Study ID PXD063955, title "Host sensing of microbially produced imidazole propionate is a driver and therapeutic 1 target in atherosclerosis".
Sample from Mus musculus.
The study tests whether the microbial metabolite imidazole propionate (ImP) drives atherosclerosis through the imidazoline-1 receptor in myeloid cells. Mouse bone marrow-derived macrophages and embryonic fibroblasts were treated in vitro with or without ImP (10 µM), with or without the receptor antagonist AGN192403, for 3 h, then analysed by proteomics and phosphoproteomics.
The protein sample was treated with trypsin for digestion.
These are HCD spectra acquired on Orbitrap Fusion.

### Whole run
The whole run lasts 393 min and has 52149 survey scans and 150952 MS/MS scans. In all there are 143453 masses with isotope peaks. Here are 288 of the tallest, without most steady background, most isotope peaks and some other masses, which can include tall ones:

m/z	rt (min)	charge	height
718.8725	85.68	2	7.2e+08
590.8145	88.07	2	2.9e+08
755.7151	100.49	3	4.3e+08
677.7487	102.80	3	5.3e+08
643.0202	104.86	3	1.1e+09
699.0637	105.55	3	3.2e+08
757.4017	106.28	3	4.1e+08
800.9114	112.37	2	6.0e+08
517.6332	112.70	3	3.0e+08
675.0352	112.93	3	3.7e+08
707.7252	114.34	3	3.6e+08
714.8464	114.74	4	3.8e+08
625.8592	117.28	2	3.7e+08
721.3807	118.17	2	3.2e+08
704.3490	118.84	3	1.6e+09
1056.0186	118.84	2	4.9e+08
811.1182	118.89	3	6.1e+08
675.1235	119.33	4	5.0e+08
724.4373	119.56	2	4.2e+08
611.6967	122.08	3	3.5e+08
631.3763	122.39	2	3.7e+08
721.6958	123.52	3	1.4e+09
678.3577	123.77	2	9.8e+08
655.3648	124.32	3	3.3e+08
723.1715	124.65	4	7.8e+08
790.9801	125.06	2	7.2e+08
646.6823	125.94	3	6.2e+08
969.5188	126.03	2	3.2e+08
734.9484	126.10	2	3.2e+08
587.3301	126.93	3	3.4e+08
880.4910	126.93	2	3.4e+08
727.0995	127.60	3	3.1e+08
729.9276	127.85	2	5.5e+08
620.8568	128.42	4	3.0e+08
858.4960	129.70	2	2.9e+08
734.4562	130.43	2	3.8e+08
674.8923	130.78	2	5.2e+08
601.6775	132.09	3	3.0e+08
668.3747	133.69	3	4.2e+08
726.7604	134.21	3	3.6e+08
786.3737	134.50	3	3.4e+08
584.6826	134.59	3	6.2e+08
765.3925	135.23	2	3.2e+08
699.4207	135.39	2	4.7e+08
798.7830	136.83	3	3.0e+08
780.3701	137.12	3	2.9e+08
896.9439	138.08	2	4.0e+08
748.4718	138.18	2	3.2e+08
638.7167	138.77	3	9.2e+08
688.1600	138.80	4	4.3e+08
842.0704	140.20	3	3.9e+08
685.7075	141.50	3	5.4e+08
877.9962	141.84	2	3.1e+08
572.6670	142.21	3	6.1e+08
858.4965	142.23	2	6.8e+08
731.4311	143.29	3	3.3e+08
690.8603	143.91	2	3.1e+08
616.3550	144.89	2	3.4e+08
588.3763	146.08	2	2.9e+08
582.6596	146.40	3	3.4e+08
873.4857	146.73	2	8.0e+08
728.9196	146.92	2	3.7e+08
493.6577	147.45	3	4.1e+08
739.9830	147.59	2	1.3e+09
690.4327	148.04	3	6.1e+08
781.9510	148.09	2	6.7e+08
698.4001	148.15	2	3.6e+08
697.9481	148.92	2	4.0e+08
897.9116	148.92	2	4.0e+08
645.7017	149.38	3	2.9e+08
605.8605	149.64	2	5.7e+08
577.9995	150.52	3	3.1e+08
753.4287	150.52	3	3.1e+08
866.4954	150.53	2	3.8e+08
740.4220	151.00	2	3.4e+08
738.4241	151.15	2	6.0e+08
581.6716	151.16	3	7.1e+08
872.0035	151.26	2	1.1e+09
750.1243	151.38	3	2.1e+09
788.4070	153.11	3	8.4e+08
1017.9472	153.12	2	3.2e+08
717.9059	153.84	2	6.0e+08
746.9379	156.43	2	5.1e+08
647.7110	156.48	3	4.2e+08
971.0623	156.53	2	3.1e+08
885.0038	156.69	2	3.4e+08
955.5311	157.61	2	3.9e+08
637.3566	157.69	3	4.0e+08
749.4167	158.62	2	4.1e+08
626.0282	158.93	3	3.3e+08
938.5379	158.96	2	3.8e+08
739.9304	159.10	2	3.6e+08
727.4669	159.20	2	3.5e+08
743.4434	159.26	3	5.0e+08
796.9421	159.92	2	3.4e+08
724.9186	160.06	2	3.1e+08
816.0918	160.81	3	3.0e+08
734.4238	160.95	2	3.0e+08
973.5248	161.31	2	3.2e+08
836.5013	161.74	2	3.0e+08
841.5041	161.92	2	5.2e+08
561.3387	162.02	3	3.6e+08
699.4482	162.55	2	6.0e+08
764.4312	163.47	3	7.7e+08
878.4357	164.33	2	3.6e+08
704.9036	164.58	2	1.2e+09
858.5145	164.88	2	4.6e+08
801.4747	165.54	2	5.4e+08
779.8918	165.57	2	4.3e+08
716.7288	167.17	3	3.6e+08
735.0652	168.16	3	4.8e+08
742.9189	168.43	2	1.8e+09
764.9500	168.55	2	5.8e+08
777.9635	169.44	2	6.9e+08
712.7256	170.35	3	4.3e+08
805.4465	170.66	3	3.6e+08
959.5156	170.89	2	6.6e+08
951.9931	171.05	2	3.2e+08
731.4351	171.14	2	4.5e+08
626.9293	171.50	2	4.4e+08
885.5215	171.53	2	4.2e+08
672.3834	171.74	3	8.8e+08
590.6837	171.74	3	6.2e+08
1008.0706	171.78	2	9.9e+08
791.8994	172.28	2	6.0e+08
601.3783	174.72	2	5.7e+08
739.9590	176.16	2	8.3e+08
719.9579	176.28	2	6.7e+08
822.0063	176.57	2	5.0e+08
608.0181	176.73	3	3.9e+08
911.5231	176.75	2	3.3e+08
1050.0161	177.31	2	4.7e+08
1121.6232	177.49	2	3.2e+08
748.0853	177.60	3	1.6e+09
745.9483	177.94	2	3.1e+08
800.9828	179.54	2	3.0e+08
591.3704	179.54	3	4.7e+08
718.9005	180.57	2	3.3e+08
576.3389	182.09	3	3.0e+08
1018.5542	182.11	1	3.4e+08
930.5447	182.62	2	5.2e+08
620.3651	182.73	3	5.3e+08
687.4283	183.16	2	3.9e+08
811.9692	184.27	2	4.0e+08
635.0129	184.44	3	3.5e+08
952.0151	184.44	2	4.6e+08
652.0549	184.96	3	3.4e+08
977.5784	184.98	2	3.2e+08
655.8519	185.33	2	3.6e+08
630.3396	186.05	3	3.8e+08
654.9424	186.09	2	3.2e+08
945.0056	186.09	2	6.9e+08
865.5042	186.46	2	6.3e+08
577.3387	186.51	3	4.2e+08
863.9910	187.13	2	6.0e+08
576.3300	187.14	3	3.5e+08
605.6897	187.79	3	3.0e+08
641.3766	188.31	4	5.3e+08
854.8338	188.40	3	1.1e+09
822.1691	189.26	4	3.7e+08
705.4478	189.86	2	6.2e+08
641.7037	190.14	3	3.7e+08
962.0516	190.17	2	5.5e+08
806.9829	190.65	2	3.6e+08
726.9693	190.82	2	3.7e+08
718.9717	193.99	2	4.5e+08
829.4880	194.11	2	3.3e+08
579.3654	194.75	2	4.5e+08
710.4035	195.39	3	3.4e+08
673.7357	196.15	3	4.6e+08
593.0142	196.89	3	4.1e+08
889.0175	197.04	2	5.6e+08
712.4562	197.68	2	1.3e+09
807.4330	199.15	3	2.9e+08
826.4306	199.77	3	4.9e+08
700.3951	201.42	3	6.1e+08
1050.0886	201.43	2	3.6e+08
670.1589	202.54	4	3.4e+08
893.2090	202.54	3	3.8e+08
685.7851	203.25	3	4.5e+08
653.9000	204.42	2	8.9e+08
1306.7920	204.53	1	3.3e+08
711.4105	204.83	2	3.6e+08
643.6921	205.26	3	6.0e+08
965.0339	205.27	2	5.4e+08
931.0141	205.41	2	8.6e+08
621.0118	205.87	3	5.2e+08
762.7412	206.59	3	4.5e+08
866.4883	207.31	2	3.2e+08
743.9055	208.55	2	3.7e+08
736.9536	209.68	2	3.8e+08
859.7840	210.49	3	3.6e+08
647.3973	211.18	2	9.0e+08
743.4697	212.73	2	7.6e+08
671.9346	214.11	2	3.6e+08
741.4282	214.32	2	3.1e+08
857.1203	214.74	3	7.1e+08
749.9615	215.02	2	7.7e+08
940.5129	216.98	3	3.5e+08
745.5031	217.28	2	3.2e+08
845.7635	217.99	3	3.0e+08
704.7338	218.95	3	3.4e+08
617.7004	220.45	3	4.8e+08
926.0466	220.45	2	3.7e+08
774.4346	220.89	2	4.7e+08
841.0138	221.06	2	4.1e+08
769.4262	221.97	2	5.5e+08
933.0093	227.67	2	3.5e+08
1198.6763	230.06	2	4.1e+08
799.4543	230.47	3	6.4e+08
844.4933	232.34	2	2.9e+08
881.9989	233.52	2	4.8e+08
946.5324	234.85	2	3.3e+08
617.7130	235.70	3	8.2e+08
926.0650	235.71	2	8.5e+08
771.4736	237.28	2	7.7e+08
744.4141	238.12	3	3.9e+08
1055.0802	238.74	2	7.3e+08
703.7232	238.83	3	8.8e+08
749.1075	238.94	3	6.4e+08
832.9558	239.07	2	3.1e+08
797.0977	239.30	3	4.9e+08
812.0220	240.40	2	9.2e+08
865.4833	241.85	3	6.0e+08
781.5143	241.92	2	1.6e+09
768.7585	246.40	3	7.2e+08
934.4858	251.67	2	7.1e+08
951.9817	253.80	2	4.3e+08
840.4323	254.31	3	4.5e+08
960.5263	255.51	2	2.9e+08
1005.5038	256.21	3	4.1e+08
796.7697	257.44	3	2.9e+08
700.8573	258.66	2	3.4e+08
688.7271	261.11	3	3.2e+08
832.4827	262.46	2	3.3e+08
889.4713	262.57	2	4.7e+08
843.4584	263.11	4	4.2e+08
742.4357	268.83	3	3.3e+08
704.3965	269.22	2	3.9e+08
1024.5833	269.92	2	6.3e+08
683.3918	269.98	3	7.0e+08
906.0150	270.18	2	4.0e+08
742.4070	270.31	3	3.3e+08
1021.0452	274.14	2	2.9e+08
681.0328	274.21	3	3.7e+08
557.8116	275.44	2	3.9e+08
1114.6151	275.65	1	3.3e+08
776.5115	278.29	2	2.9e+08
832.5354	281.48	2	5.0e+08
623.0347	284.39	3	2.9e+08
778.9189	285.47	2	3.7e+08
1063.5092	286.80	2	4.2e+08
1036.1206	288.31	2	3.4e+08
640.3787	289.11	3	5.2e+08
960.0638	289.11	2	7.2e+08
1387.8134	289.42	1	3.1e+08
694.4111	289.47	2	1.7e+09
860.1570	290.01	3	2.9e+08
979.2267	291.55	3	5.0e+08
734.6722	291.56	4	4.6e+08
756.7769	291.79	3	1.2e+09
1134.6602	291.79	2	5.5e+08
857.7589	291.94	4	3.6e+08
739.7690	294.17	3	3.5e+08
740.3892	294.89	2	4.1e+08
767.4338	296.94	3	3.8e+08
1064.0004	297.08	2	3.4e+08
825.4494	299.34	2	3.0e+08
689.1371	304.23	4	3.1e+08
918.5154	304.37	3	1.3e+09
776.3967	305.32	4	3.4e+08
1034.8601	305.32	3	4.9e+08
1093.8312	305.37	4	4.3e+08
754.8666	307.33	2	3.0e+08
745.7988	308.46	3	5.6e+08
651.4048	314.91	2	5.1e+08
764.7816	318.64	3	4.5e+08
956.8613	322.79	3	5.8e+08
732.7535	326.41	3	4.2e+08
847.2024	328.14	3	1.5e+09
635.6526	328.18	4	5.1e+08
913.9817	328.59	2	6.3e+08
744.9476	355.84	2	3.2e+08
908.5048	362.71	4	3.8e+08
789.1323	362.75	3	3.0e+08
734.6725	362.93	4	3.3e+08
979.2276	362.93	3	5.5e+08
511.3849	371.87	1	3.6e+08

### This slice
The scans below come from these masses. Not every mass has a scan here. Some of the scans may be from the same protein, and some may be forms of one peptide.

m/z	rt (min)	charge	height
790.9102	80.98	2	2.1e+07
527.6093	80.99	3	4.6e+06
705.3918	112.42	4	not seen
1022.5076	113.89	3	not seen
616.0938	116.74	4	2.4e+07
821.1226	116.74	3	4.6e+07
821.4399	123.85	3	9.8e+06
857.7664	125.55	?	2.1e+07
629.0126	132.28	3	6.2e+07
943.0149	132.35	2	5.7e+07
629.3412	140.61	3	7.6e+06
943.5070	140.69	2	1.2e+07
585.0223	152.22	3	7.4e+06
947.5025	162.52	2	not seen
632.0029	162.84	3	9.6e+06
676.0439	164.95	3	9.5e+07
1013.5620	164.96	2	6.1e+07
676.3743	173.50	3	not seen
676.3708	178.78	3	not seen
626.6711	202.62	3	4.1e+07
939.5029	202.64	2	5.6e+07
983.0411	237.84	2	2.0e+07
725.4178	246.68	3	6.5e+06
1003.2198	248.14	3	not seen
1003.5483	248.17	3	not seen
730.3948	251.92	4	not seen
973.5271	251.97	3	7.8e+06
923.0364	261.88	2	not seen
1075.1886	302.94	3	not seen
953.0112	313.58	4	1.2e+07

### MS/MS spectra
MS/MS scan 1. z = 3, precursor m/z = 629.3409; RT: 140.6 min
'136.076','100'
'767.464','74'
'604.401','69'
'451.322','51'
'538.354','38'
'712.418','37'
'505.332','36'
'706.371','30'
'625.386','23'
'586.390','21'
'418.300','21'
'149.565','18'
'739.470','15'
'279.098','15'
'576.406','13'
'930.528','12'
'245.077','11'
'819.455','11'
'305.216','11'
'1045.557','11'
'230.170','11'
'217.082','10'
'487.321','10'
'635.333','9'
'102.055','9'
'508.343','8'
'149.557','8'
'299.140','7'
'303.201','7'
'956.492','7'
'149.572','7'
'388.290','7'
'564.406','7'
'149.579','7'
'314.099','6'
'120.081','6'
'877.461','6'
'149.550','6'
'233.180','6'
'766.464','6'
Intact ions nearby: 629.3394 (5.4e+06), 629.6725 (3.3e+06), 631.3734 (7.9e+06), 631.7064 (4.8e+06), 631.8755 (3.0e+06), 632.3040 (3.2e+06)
Interpreted peaks: 102.055 immonium E | 136.076 immonium Y | 217.082 ES internal | 245.077 N[Deamidated]E internal | 279.098 YN[Deamidated] internal | 305.216 tag ion | 418.300 b1 | 451.322 y1 | 487.321 b2-H2O | 505.332 b2 | 538.354 y2 | 576.406 a3 | 586.390 b3-H2O | 604.401 b3 | 625.386 y3 | 712.418 y4 | 739.470 a4 | 767.464 b4 | 930.528 b5 | 956.492 y6 | 1045.557 b6
Plausible peptides: {"[TMTpro]-ISVYYN[Deamidated]ESSSK[TMTpro]": 0.99}
From: Tubulin beta-6 chain (Tubb6, Q922F4)

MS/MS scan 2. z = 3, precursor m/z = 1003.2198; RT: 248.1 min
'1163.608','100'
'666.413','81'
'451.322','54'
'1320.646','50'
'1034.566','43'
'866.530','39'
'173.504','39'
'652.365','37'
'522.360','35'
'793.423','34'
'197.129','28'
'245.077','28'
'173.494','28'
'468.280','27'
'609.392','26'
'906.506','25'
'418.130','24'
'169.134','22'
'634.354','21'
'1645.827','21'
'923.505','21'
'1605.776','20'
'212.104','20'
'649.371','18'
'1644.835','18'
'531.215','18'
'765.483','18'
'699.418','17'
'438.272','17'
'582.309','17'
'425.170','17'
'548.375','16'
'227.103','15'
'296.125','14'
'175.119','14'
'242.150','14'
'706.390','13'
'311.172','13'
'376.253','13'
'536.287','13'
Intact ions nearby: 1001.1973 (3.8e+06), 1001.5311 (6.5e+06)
Interpreted peaks: 169.134 PV-CO internal | 197.129 PV internal | 227.103 EP internal | 242.150 LQ internal | 376.253 b1 | 438.272 PVIQ internal | 451.322 y1 | 522.360 y2 | 536.287 b2 | 609.392 y3 | 649.371 b3 | 666.413 y4 | 706.390 b4 | 765.483 y5 | 793.423 b5 | 866.530 y6 | 906.506 b6 | 1034.566 b7 | 1163.608 b8 | 1605.776 b12
Plausible peptides: {"[TMTpro]-AC[Carbamidomethyl]LGSLQEPESEPVIQVTVGSAK[TMTpro]": 0.99}
From: Stonin-1 (Ston1, Q8CDJ8)

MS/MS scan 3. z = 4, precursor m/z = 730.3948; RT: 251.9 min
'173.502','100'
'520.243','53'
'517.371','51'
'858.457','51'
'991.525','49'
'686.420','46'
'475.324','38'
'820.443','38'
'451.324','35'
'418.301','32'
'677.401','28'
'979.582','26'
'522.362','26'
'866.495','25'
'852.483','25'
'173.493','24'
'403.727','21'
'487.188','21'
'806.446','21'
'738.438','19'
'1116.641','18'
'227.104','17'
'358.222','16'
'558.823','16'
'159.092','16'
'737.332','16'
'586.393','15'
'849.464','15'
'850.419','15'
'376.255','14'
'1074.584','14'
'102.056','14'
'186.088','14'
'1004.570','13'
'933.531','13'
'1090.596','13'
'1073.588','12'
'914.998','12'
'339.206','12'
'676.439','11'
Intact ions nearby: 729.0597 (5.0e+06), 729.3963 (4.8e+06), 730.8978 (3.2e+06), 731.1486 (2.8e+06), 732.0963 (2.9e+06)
Interpreted peaks: 102.056 immonium E | 186.088 GQ internal | 227.104 PE internal | 418.301 b1 | 451.324 y1 | 487.188 PEME internal | 517.371 b2 | 522.362 y2 | 558.823 y7++ | 677.401 b3 | 737.332 PEMEIH internal | 738.438 y4 | 806.446 b4 | 849.464 y5-NH3 | 858.457 y12++ | 866.495 y5 | 914.998 y13++ | 979.582 y6 | 991.525 b6 | 1090.596 b7 | 1116.641 y7
Plausible peptides: {"[TMTpro]-LVC[Carbamidomethyl]EGQVLPEMEIHLQTDAK[TMTpro]": 0.99}
From: Heat shock protein 75 kDa, mitochondrial (Trap1, Q9CQN1)

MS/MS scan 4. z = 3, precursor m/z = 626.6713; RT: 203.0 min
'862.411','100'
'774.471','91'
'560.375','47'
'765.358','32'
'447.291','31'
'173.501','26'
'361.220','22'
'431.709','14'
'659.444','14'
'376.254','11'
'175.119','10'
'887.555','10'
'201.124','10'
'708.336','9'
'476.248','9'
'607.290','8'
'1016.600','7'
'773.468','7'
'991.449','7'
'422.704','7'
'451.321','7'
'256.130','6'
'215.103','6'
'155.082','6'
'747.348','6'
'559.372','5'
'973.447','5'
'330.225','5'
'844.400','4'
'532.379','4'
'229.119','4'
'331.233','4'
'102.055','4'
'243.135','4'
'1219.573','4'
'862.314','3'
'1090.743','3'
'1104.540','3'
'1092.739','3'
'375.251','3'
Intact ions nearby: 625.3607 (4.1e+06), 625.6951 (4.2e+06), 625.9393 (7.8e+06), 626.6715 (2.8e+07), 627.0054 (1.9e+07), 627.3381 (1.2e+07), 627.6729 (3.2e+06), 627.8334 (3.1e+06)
Interpreted peaks: 102.055 immonium E | 155.082 PG internal | 175.119 y1 | 201.124 DL-CO internal | 215.103 VD internal | 229.119 DL internal | 243.135 LE internal | 256.130 PGT internal | 361.220 y3 | 376.254 b1 | 422.704 y8-H2O++ | 431.709 y8++ | 447.291 b2 | 476.248 y4 | 532.379 a3 | 560.375 b3 | 607.290 y5 | 659.444 b4 | 708.336 y6 | 747.348 y7-H2O | 765.358 y7 | 774.471 b5 | 844.400 y8-H2O | 862.411 y8 | 887.555 b6 | 973.447 y9-H2O | 991.449 y9 | 1016.600 b7 | 1104.540 y10 | 1219.573 y11
Plausible peptides: {"[TMTpro]-AALVDLEPGTMDSVR": 0.99}
From: Tubulin beta-6 chain (Tubb6, Q922F4)

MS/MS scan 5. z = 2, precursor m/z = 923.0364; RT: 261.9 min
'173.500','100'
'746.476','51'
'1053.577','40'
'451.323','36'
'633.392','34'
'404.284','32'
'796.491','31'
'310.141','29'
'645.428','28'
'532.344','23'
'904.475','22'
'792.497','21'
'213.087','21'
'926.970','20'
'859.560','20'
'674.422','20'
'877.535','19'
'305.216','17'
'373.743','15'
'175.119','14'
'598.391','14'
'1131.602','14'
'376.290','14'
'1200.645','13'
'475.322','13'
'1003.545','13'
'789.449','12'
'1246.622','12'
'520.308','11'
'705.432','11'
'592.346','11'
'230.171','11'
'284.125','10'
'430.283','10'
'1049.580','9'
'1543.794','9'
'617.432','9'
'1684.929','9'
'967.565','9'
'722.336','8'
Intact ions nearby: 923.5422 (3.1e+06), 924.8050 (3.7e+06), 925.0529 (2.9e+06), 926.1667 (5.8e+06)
Interpreted peaks: 305.216 tag ion | 376.290 a1 | 404.284 b1 | 451.323 y1 | 475.322 b2 | 532.344 b3 | 598.391 y2 | 617.432 a4 | 645.428 b4 | 792.497 b5 | 796.491 y4 | 1049.580 b7 | 1053.577 y6 | 1200.645 y7
Plausible peptides: {"[TMTpro]-VAGIFPC[Carbamidomethyl]PTFK[TMTpro]": 0.99}
From: Putative lipid scramblase CLPTM1 (Clptm1, Q8VBZ3)

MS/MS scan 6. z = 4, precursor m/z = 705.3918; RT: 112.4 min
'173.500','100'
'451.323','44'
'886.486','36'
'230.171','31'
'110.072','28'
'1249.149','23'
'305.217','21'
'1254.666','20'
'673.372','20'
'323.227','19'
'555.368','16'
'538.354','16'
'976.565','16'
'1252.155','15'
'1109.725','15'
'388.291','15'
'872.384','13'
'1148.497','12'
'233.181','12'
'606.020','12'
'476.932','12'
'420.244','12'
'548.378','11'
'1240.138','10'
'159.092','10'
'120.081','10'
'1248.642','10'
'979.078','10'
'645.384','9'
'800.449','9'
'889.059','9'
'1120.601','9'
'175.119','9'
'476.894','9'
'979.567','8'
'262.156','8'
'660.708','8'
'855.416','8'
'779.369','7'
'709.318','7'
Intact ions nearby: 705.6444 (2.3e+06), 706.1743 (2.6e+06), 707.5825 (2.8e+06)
Interpreted peaks: 120.081 immonium F | 305.217 tag ion | 420.244 b1 | 451.323 y1 | 555.368 y4++ | 709.318 b3 | 800.449 y11+++ | 872.384 b4 | 1109.725 y4 | 1148.497 b6
Plausible peptides: {"[TMTpro]-DEC[Carbamidomethyl]YFEK[TMTpro]EPEK[TMTpro]K[TMTpro]": 0.99}
From: Stonin-1 (Ston1, Q8CDJ8)

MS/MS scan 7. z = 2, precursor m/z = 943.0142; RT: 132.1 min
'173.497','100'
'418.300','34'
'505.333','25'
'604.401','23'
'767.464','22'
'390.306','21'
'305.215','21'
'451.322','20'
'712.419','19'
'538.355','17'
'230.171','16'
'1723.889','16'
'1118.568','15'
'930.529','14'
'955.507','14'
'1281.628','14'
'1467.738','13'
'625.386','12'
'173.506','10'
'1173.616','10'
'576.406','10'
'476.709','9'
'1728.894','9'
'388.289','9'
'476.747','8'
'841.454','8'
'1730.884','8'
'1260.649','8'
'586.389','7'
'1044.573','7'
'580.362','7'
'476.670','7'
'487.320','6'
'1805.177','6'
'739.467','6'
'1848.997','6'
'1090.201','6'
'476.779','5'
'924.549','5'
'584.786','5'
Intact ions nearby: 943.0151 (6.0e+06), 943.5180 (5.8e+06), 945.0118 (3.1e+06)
Relative to scan 1, the neutral mass is about 0.99 Da lighter. Recurring here: that scan's b2, b3, b4, b5, y1, y2, y3 and y4. Moved by the same mass: that scan's b6 to 1044.573, y6 to 955.507.
Interpreted peaks: 305.215 tag ion | 390.306 a1 | 418.300 b1 | 451.322 y1 | 487.320 b2-H2O | 505.333 b2 | 538.355 y2 | 576.406 a3 | 586.389 b3-H2O | 604.401 b3 | 625.386 y3 | 712.419 y4 | 739.467 a4 | 767.464 b4 | 930.529 b5 | 955.507 y6 | 1044.573 b6 | 1118.568 y7 | 1173.616 b7 | 1260.649 b8 | 1281.628 y8 | 1467.738 y10
Plausible peptides: {"[TMTpro]-ISVYYNESSSK[TMTpro]": 0.99}
From: Tubulin beta-6 chain (Tubb6, Q922F4)

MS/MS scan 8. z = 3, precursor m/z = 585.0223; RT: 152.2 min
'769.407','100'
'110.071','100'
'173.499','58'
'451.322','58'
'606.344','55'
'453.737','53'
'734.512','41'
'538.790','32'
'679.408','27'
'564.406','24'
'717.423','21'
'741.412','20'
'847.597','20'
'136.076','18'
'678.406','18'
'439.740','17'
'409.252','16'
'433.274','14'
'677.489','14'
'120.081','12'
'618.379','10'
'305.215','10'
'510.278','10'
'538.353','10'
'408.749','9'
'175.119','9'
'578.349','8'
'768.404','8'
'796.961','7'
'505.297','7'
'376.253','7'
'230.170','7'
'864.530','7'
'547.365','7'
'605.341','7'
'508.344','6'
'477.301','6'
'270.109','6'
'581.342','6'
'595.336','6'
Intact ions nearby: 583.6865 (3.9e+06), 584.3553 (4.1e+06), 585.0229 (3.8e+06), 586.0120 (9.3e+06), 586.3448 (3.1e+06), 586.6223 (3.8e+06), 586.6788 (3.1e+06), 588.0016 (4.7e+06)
Interpreted peaks: 110.071 immonium H | 136.076 immonium Y | 305.215 tag ion | 376.253 b1 | 451.322 y1 | 453.737 b5++ | 477.301 b2 | 510.278 b6++ | 538.790 b7++ | 564.406 y2 | 578.349 a3 | 595.336 b8++ | 606.344 b3 | 677.489 y3 | 734.512 y4 | 741.412 a4 | 769.407 b4 | 847.597 y5
Plausible peptides: {"[TMTpro]-ATEYHLGLLK[TMTpro]": 0.99}
From: Developmentally-regulated GTP-binding protein 2 (Drg2, Q9QXB9)

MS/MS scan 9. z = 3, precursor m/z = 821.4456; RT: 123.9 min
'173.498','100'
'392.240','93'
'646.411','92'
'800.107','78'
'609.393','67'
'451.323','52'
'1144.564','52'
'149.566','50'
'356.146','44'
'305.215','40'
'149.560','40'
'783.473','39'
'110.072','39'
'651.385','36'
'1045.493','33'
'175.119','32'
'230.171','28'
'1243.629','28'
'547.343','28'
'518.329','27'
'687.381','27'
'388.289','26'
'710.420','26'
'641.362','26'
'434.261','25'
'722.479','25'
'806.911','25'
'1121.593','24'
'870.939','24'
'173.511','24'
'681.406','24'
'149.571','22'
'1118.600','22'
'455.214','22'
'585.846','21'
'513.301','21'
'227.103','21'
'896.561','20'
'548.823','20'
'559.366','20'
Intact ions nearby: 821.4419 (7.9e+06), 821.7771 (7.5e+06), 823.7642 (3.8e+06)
Interpreted peaks: 110.072 immonium H | 305.215 tag ion | 392.240 b4++ | 434.261 b1 | 451.323 y1 | 513.301 b6++ | 547.343 b2 | 548.823 b7++ | 609.393 y3 | 641.362 b9++ | 646.411 b3 | 722.479 y4 | 783.473 b4 | 806.911 b12++ | 870.939 b13++ | 896.561 b5
Plausible peptides: {"[TMTpro]-EIVHIQ[Deamidated]AGQC[Carbamidomethyl]GNQIGTK[TMTpro]": 0.98}
From: Tubulin beta-6 chain (Tubb6, Q922F4)

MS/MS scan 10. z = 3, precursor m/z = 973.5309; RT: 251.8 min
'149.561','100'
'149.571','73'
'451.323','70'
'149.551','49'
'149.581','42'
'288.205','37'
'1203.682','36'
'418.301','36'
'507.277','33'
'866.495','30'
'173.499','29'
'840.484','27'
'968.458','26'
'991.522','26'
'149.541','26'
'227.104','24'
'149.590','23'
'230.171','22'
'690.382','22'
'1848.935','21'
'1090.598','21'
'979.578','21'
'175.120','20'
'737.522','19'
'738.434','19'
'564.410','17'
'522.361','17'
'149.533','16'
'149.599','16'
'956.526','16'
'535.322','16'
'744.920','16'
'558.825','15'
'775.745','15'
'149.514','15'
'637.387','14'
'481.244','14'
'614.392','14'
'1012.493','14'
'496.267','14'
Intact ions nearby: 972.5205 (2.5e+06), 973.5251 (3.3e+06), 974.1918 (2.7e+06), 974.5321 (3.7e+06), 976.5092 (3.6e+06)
Same neutral mass as scan 3, at another charge and at about the same time. The peaks in common include scan 3's b6, b7, y1, y2, y4, y5, y6 and y7++.
Interpreted peaks: 418.301 b1 | 451.323 y1 | 522.361 y2 | 558.825 y7++ | 637.387 y3 | 738.434 y4 | 866.495 y5 | 979.578 y6 | 991.522 b6 | 1090.598 b7 | 1203.682 b8
Plausible peptides: {"[TMTpro]-LVC[Carbamidomethyl]EGQVLPEMEIHLQTDAK[TMTpro]": 0.99}
From: Heat shock protein 75 kDa, mitochondrial (Trap1, Q9CQN1)

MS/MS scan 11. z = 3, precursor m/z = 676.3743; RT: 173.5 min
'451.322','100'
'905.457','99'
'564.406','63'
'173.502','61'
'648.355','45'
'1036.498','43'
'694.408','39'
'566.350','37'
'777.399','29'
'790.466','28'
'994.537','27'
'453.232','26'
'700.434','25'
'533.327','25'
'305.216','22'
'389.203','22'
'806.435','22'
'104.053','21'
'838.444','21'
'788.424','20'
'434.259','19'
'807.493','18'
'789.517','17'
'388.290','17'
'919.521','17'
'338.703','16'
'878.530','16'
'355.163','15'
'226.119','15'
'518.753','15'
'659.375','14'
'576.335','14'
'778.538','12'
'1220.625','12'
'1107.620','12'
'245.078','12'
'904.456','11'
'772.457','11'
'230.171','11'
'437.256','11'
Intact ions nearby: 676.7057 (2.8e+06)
Interpreted peaks: 104.053 immonium M | 245.078 DE internal | 305.216 tag ion | 434.259 b1 | 451.322 y1 | 533.327 b2 | 566.350 y2 | 648.355 b3 | 694.408 y3 | 777.399 b4 | 788.424 y11-H2O++ | 790.466 y4-NH3 | 807.493 y4 | 878.530 y5 | 905.457 b5 | 1036.498 b6 | 1220.625 b8
Plausible peptides: {"[TMTpro]-EVDEQMLAIQN[Deamidated]K[TMTpro]": 0.99}
From: Tubulin beta-6 chain (Tubb6, Q922F4)

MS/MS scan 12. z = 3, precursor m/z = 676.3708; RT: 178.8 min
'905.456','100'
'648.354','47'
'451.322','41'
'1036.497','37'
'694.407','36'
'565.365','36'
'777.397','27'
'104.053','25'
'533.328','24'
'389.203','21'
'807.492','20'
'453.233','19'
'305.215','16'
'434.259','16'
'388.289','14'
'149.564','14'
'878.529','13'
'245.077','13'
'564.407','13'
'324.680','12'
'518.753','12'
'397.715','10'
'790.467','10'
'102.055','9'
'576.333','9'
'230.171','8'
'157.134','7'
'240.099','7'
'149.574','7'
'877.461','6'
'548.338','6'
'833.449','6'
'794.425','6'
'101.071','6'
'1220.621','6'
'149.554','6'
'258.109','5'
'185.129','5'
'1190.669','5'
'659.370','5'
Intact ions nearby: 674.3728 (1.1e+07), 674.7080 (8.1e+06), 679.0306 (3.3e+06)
The same precursor as scan 11, but 5 min later. A modification may sit on another residue here, which would move the fragments between the two sites. The peaks in common include that scan's b4, b5, b6, b8, y1, y3, y4 and y5.
Interpreted peaks: 101.071 immonium Q | 102.055 immonium E | 104.053 immonium M | 157.134 LA-CO internal | 185.129 LA internal | 240.099 EQ-H2O internal | 245.077 DE internal | 258.109 EQ internal | 305.215 tag ion | 434.259 b1 | 451.322 y1 | 533.328 b2 | 548.338 y2-NH3 | 565.365 y2 | 648.354 b3 | 694.407 y3 | 777.397 b4 | 790.467 y4-NH3 | 807.492 y4 | 877.461 a5 | 878.529 y5 | 905.456 b5 | 1036.497 b6 | 1220.621 b8
Plausible peptides: {"[TMTpro]-EVDEQMLAIQ[Deamidated]NK[TMTpro]": 0.99}
From: Tubulin beta-6 chain (Tubb6, Q922F4)

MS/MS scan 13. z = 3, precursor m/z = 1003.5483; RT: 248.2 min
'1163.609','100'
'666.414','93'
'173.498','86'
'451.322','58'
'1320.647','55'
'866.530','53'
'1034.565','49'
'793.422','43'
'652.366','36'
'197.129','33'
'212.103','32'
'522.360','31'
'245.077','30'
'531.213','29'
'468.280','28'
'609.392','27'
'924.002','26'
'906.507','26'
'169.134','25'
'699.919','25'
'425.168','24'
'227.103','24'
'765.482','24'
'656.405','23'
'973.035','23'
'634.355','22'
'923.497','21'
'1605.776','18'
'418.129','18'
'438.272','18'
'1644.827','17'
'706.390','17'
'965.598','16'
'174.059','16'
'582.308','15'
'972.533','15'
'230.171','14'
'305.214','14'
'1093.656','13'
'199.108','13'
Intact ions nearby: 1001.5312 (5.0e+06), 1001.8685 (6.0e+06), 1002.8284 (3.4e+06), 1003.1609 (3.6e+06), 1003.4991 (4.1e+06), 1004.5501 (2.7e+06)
Interpreted peaks: 169.134 PV-CO internal | 197.129 PV internal | 199.108 EP-CO internal | 227.103 EP internal | 305.214 tag ion | 438.272 PVIQ internal | 451.322 y1 | 522.360 y2 | 609.392 y3 | 666.414 y4 | 706.390 b4 | 765.482 y5 | 793.422 b5 | 866.530 y6 | 906.507 b6 | 965.598 y7 | 1034.565 b7 | 1093.656 y8 | 1163.609 b8 | 1605.776 b12
Plausible peptides: {"[TMTpro]-AC[Carbamidomethyl]LGSLQEPESEPVIQVTVGSAK[TMTpro] via the M+1 peak": 0.99}
From: Stonin-1 (Ston1, Q8CDJ8)

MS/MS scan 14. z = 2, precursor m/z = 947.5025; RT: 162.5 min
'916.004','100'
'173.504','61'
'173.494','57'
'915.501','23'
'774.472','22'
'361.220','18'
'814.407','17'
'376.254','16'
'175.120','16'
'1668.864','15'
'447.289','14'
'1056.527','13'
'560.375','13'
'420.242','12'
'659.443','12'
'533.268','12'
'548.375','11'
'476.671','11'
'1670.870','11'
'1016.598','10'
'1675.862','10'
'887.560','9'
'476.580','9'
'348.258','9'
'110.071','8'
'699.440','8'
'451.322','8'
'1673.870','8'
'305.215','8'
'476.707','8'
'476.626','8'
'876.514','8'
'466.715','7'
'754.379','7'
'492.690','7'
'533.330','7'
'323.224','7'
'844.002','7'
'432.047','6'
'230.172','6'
Against scan 4, the neutral mass is about 16.00 Da heavier. Shared peaks include that scan's b2, b3, b4, b5, b6, b7, y1 and y3.
Interpreted peaks: 175.120 y1 | 305.215 tag ion | 348.258 a1 | 361.220 y3 | 376.254 b1 | 447.289 b2 | 560.375 b3 | 659.443 b4 | 774.472 b5 | 814.407 y8-CH4SO | 887.560 b6 | 915.501 p-CH4SO++ | 1016.598 b7
Plausible peptides: {"[TMTpro]-AALVDLEPGTM[Oxidation]DSVR": 0.99}
From: Tubulin beta-6 chain (Tubb6, Q922F4)

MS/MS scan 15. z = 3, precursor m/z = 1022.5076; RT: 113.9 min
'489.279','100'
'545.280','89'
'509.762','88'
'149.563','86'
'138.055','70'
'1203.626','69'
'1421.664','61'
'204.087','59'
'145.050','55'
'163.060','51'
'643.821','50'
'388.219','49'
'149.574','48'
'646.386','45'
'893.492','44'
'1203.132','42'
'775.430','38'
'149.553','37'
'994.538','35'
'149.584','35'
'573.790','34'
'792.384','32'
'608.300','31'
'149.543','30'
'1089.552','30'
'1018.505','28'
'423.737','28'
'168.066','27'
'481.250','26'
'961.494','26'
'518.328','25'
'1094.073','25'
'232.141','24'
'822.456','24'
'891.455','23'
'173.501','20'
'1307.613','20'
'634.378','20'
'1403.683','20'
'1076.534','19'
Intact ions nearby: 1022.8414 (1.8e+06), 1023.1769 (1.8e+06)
Interpreted peaks: 232.141 y2 | 489.279 y5 | 518.328 b3 | 646.386 b4 | 775.430 b5 | 792.384 y8 | 891.455 y9 | 961.494 b7 | 1018.505 b8 | 1076.534 y11 | 1089.552 b9 | 1307.613 y14 | 1421.664 y16
Plausible peptides: {"[TMTpro]-AAAQEADGAGSAVVAAGGGSSGQVTSN[Deamidated]GSIGR": 0.90}
From: Putative lipid scramblase CLPTM1 (Clptm1, Q8VBZ3)

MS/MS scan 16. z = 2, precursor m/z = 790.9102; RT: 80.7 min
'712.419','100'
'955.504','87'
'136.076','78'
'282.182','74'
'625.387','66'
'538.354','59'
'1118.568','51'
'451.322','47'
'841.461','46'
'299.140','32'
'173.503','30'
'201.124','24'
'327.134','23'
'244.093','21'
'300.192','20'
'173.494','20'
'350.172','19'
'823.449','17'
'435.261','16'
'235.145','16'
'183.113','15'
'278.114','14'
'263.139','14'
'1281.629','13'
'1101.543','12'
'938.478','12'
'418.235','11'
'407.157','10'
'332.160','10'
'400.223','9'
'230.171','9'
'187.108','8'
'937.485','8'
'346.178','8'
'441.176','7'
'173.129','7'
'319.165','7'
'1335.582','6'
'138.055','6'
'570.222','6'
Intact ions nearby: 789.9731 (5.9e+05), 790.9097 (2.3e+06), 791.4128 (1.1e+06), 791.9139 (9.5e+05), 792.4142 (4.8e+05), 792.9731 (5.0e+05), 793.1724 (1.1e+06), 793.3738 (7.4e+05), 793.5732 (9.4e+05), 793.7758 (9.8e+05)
Relative to scan 7, this peptide measures about 304.21 Da lighter. Recurring here: that scan's y1, y2, y3, y4, y6, y7 and y8. Shifted by that mass: that scan's b2 to 201.124, b3 to 300.192.
Interpreted peaks: 136.076 immonium Y | 173.129 a2 | 183.113 b2-H2O | 187.108 SV internal | 201.124 b2 | 235.145 VY-CO internal | 244.093 NE internal | 263.139 VY internal | 278.114 YN internal | 282.182 b3-H2O | 299.140 YY-CO internal | 300.192 b3 | 327.134 YY internal | 332.160 SVY-H2O internal | 350.172 SVY internal | 407.157 YNE internal | 441.176 YYN internal | 451.322 y1 | 538.354 y2 | 570.222 YYNE internal | 625.387 y3 | 712.419 y4 | 823.449 y5-H2O | 841.461 y5 | 937.485 y6-H2O | 938.478 y6-NH3 | 955.504 y6 | 1101.543 y7-NH3 | 1118.568 y7 | 1281.629 y8
Plausible peptides: {"ISVYYNESSSK[TMTpro]": 0.99}
From: Tubulin beta-6 chain (Tubb6, Q922F4)

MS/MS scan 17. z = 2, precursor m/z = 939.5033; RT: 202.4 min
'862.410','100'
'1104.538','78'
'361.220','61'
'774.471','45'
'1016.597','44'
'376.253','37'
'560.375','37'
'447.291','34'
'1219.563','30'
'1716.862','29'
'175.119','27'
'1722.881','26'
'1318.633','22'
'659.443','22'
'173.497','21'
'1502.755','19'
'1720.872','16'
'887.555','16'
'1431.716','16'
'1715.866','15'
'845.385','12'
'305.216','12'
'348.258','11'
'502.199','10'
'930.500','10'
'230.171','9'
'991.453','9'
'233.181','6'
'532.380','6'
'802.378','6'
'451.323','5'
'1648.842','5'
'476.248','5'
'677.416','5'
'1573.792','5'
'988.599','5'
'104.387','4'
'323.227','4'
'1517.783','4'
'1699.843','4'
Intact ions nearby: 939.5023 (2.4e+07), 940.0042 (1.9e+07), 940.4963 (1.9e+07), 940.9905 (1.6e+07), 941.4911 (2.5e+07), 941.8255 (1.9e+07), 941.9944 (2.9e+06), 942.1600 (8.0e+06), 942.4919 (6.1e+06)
Same neutral mass as scan 4, in a different charge state. Recurring here: scan 4's b7, y1, y3, y4, y8, y9, y10 and y11.
Interpreted peaks: 175.119 y1 | 305.216 tag ion | 348.258 a1 | 361.220 y3 | 376.253 b1 | 447.291 b2 | 476.248 y4 | 502.199 PGTMD internal | 532.380 a3 | 560.375 b3 | 659.443 b4 | 774.471 b5 | 845.385 y8-NH3 | 862.410 y8 | 887.555 b6 | 930.500 p-H2O++ | 988.599 a7 | 991.453 y9 | 1016.597 b7 | 1104.538 y10 | 1219.563 y11 | 1318.633 y12 | 1431.716 y13 | 1502.755 y14 | 1517.783 b12
Plausible peptides: {"[TMTpro]-AALVDLEPGTMDSVR": 0.99}
From: Tubulin beta-6 chain (Tubb6, Q922F4)

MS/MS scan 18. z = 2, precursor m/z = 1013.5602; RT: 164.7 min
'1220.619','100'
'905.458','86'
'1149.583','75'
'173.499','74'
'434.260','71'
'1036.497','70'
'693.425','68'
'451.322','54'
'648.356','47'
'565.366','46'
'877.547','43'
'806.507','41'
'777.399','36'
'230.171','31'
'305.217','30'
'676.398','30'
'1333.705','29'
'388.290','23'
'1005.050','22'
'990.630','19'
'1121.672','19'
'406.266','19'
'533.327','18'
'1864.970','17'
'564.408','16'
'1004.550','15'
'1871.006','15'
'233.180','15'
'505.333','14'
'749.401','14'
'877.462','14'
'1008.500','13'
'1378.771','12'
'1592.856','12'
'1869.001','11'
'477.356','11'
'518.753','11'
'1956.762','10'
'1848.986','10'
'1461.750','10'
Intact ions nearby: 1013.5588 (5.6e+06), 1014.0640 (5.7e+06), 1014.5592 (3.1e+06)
Relative to scan 12, the neutral mass is about 0.98 Da lighter. Shared peaks include that scan's b2, b3, b4, b5, b6, b8, y1 and y2. Shifted by that mass: scan 12's y3 to 693.425, y4 to 806.507, y5 to 877.547.
Interpreted peaks: 305.217 tag ion | 406.266 a1 | 434.260 b1 | 451.322 y1 | 505.333 a2 | 533.327 b2 | 565.366 y2 | 648.356 b3 | 676.398 y3-NH3 | 693.425 y3 | 749.401 a4 | 777.399 b4 | 806.507 y4 | 877.462 a5 | 877.547 y5 | 905.458 b5 | 990.630 y6 | 1004.550 p-H2O++ | 1005.050 p-NH3++ | 1008.500 a6 | 1036.497 b6 | 1121.672 y7 | 1149.583 b7 | 1220.619 b8 | 1333.705 b9 | 1378.771 y9 | 1592.856 y11
Plausible peptides: {"[TMTpro]-EVDEQMLAIQNK[TMTpro]": 0.99}
From: Tubulin beta-6 chain (Tubb6, Q922F4)

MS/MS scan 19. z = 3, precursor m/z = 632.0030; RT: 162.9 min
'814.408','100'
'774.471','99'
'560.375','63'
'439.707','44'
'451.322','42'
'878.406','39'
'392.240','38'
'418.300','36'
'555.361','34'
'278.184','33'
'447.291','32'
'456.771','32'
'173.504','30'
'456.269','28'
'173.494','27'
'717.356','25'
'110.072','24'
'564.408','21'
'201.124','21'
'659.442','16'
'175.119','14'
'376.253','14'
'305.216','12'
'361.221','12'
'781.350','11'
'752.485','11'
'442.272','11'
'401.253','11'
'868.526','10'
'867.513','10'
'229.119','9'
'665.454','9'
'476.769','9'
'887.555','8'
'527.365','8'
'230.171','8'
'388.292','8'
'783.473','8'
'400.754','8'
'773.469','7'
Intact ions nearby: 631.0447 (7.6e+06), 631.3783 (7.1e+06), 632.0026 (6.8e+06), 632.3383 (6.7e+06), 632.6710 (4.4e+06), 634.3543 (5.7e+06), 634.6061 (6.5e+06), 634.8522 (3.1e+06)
The same neutral mass as scan 14, at another charge and at about the same time. Recurring here: scan 14's b1, b2, b3, b4, b5, b6, y1 and y3.
Interpreted peaks: 175.119 y1 | 305.216 tag ion | 361.221 y3 | 376.253 b1 | 439.707 y8++ | 447.291 b2 | 560.375 b3 | 659.442 b4 | 717.356 y7-CH4SO | 774.471 b5 | 781.350 y7 | 814.408 y8-CH4SO | 878.406 y8 | 887.555 b6
Plausible peptides: {"[TMTpro]-AALVDLEPGTM[Oxidation]DSVR": 0.99}
From: Tubulin beta-6 chain (Tubb6, Q922F4)
Another precursor seems to contribute: [TMTpro]-LHIDQIDSTLK[TMTpro] [z=3] - 451.322 y1 | 555.361 b2 | 564.408 y2 | 665.454 y3 | 752.485 y4 | 783.473 b4 | 867.513 y5

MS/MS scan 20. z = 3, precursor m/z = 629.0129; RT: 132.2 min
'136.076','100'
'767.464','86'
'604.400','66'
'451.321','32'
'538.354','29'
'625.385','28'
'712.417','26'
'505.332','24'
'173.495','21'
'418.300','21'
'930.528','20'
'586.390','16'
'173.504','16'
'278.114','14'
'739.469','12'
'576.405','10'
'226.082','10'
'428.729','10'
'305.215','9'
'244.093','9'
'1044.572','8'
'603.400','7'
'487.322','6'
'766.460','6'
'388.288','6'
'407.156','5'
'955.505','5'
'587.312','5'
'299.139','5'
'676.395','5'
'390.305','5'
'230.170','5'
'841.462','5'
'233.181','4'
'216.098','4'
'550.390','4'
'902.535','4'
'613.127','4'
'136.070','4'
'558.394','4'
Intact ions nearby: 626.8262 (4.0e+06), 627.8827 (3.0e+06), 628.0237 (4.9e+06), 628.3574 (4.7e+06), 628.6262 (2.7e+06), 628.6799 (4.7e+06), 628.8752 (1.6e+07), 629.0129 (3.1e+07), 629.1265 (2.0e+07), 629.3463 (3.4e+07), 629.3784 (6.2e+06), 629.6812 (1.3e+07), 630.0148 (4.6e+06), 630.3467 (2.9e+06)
Same neutral mass as scan 7, in a different charge state and at about the same time. Shared peaks include scan 7's b4, b5, b6, y1, y2, y3, y4 and y6.
Interpreted peaks: 136.076 immonium Y | 216.098 NE-CO internal | 226.082 NE-H2O internal | 244.093 NE internal | 278.114 YN internal | 305.215 tag ion | 390.305 a1 | 407.156 YNE internal | 418.300 b1 | 451.321 y1 | 487.322 b2-H2O | 505.332 b2 | 538.354 y2 | 576.405 a3 | 586.390 b3-H2O | 604.400 b3 | 625.385 y3 | 712.417 y4 | 739.469 a4 | 767.464 b4 | 841.462 y5 | 902.535 a5 | 930.528 b5 | 955.505 y6 | 1044.572 b6
Plausible peptides: {"[TMTpro]-ISVYYNESSSK[TMTpro]": 0.99}
From: Tubulin beta-6 chain (Tubb6, Q922F4)

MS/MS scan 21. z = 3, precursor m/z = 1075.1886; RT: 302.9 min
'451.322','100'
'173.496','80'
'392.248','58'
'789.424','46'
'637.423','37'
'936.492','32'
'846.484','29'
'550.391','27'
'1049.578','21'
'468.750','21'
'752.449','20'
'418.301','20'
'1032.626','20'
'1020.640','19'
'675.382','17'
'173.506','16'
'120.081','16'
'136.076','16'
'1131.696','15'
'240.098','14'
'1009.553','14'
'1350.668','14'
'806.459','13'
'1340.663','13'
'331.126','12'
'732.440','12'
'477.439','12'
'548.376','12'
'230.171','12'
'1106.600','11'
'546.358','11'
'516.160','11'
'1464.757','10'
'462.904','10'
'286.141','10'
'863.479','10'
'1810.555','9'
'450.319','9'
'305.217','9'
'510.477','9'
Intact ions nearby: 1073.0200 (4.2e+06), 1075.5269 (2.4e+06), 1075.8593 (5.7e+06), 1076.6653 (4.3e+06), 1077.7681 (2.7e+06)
Interpreted peaks: 120.081 immonium F | 136.076 immonium Y | 286.141 LGD internal | 305.217 tag ion | 331.126 QSD internal | 392.248 b1 | 451.322 y1 | 550.391 y2 | 637.423 y3 | 675.382 b3 | 752.449 y4 | 789.424 b4 | 863.479 y5-NH3 | 936.492 b5 | 1009.553 y6 | 1049.578 b6 | 1106.600 b7 | 1340.663 y9 | 1350.668 b9
Plausible peptides: {"[TMTpro]-SPWNFLGDELYEQSDEEQDSVK[TMTpro]": 0.99}
From: Putative lipid scramblase CLPTM1 (Clptm1, Q8VBZ3)
Another precursor seems to contribute: [TMTpro]-ITSEALLVTQQLVK[TMTpro] [z=2] - 806.459 b5 | 1020.640 y6 | 1032.626 b7 | 1131.696 b8

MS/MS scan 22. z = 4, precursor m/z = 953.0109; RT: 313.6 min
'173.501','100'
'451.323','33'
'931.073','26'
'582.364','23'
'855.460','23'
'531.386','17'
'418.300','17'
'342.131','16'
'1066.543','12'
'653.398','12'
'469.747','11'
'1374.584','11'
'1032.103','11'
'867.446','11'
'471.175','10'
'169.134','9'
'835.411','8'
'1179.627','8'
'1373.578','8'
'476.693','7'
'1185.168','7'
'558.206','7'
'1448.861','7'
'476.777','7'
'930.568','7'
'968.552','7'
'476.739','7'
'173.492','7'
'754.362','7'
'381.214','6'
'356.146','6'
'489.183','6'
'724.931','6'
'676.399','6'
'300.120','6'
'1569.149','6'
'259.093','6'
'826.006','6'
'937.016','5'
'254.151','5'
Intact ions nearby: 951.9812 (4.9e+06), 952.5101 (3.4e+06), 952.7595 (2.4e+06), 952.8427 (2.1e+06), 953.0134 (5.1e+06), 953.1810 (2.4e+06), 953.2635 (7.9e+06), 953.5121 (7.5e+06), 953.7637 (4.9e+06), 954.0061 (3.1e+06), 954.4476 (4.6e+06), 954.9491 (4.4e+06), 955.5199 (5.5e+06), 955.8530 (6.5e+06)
Interpreted peaks: none
Plausible peptides: unknown

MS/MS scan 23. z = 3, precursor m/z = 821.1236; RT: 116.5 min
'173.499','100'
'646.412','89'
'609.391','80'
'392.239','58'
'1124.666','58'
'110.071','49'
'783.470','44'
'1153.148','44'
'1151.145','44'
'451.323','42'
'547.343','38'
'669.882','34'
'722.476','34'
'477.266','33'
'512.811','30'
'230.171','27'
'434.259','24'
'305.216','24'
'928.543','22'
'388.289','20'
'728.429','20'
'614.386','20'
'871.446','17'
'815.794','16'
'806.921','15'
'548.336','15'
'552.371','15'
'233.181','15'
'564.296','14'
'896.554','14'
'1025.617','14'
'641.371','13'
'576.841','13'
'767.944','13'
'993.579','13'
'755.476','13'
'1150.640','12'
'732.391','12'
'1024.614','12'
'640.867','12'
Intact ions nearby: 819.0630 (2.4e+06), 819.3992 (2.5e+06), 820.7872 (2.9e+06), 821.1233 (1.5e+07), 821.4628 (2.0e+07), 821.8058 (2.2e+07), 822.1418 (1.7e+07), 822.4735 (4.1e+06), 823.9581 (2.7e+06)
Relative to scan 9, this peptide measures about 0.97 Da lighter. The peaks in common include that scan's b2, b3, b4, b4++, b5, y1, y3 and y4. Moved by the same mass, divided by the ion's charge: scan 9's b6++ to 512.811, b7++ to 548.336, b9++ to 640.867.
Interpreted peaks: 110.071 immonium H | 305.216 tag ion | 392.239 b4++ | 434.259 b1 | 451.323 y1 | 512.811 b6++ | 547.343 b2 | 548.336 b7++ | 552.371 y2 | 576.841 b8++ | 609.391 y3 | 640.867 b9++ | 641.371 b9++ M+1 | 646.412 b3 | 722.476 y4 | 755.476 a4 | 783.470 b4 | 896.554 b5 | 1024.614 b6 | 1025.617 b6 M+1
Plausible peptides: {"[TMTpro]-EIVHIQAGQC[Carbamidomethyl]GNQIGTK[TMTpro]": 0.99}
From: Tubulin beta-6 chain (Tubb6, Q922F4)
Another precursor seems to contribute: [TMTpro]-GDSPASSK[TMTpro]PVSINYK[TMTpro] [z=3] - 477.266 b2 | 564.296 b3 | 614.386 y2 | 728.429 y3 | 732.391 b5 | 928.543 y5 | 1124.666 y7

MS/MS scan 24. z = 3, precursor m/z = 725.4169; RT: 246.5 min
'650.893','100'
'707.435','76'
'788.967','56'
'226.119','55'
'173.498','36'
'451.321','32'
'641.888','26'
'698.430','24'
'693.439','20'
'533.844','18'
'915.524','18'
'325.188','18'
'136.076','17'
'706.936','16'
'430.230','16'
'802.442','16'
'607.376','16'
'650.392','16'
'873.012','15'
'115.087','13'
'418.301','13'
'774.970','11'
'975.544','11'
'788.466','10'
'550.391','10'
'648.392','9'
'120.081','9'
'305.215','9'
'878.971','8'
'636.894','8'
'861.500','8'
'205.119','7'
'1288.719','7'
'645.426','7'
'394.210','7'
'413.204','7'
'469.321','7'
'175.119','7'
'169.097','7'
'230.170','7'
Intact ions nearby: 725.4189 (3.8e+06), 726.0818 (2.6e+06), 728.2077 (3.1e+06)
Interpreted peaks: 136.076 immonium Y | 305.215 tag ion | 418.301 b1 | 451.321 y1 | 645.426 b3 | 861.500 b5 | 975.544 b6
Plausible peptides: {"[TMTpro]-IINTDNLLTEYQK[TMTpro] via the M+1 peak": 0.60, "another sequence or form": 0.40}
From: Little elongation complex subunit 1 (Ice1, E9Q286), if the peptide is right

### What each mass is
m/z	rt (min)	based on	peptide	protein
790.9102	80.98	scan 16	ISVYYNESSSK[TMTpro]	Tubb6
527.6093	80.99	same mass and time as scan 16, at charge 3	ISVYYNESSSK[TMTpro]	Tubb6
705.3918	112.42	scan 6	[TMTpro]-DEC[Carbamidomethyl]YFEK[TMTpro]EPEK[TMTpro]K[TMTpro]	Ston1
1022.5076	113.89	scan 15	[TMTpro]-AAAQEADGAGSAVVAAGGGSSGQVTSN[Deamidated]GSIGR	Clptm1
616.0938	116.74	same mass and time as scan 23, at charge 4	[TMTpro]-EIVHIQAGQC[Carbamidomethyl]GNQIGTK[TMTpro]	Tubb6
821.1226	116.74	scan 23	[TMTpro]-EIVHIQAGQC[Carbamidomethyl]GNQIGTK[TMTpro]	Tubb6
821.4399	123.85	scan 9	[TMTpro]-EIVHIQ[Deamidated]AGQC[Carbamidomethyl]GNQIGTK[TMTpro]	Tubb6
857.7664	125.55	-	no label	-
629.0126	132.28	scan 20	[TMTpro]-ISVYYNESSSK[TMTpro]	Tubb6
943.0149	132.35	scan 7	[TMTpro]-ISVYYNESSSK[TMTpro]	Tubb6
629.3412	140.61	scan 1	[TMTpro]-ISVYYN[Deamidated]ESSSK[TMTpro]	Tubb6
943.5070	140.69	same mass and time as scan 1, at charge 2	[TMTpro]-ISVYYN[Deamidated]ESSSK[TMTpro]	Tubb6
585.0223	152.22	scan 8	[TMTpro]-ATEYHLGLLK[TMTpro]	Drg2
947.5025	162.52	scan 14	[TMTpro]-AALVDLEPGTM[Oxidation]DSVR	Tubb6
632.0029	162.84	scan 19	[TMTpro]-AALVDLEPGTM[Oxidation]DSVR	Tubb6
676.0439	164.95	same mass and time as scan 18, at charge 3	[TMTpro]-EVDEQMLAIQNK[TMTpro]	Tubb6
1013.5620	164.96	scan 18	[TMTpro]-EVDEQMLAIQNK[TMTpro]	Tubb6
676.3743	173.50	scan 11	[TMTpro]-EVDEQMLAIQN[Deamidated]K[TMTpro]	Tubb6
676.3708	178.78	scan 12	[TMTpro]-EVDEQMLAIQ[Deamidated]NK[TMTpro]	Tubb6
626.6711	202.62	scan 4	[TMTpro]-AALVDLEPGTMDSVR	Tubb6
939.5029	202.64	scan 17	[TMTpro]-AALVDLEPGTMDSVR	Tubb6
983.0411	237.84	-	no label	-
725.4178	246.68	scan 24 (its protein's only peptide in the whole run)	[TMTpro]-IINTDNLLTEYQK[TMTpro] via the M+1 peak (uncertain)	Ice1, if the peptide is right (rests on one peptide)
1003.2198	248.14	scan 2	[TMTpro]-AC[Carbamidomethyl]LGSLQEPESEPVIQVTVGSAK[TMTpro]	Ston1
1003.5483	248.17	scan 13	[TMTpro]-AC[Carbamidomethyl]LGSLQEPESEPVIQVTVGSAK[TMTpro] via the M+1 peak	Ston1
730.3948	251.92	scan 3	[TMTpro]-LVC[Carbamidomethyl]EGQVLPEMEIHLQTDAK[TMTpro]	Trap1
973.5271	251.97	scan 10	[TMTpro]-LVC[Carbamidomethyl]EGQVLPEMEIHLQTDAK[TMTpro]	Trap1
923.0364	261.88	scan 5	[TMTpro]-VAGIFPC[Carbamidomethyl]PTFK[TMTpro]	Clptm1
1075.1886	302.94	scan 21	[TMTpro]-SPWNFLGDELYEQSDEEQDSVK[TMTpro]	Clptm1
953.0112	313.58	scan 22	no label	-

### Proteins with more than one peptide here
- Scans 1, 4, 7, 9, 11, 12, 14, 16, 17, 18, 19, 20 and 23: 4 peptides of Tubulin beta-6 chain (Tubb6, Q922F4). These scans cover residues 3-19, 47-57, 63-77 and 325-336 of its 447 residues.
- Scans 2, 6 and 13: 2 peptides of Stonin-1 (Ston1, Q8CDJ8). These scans cover residues 462-473 and 596-618 of its 730 residues.
- Scans 5, 15 and 21: 3 peptides of Putative lipid scramblase CLPTM1 (Clptm1, Q8VBZ3). These scans cover residues 2-33, 325-346 and 448-458 of its 664 residues.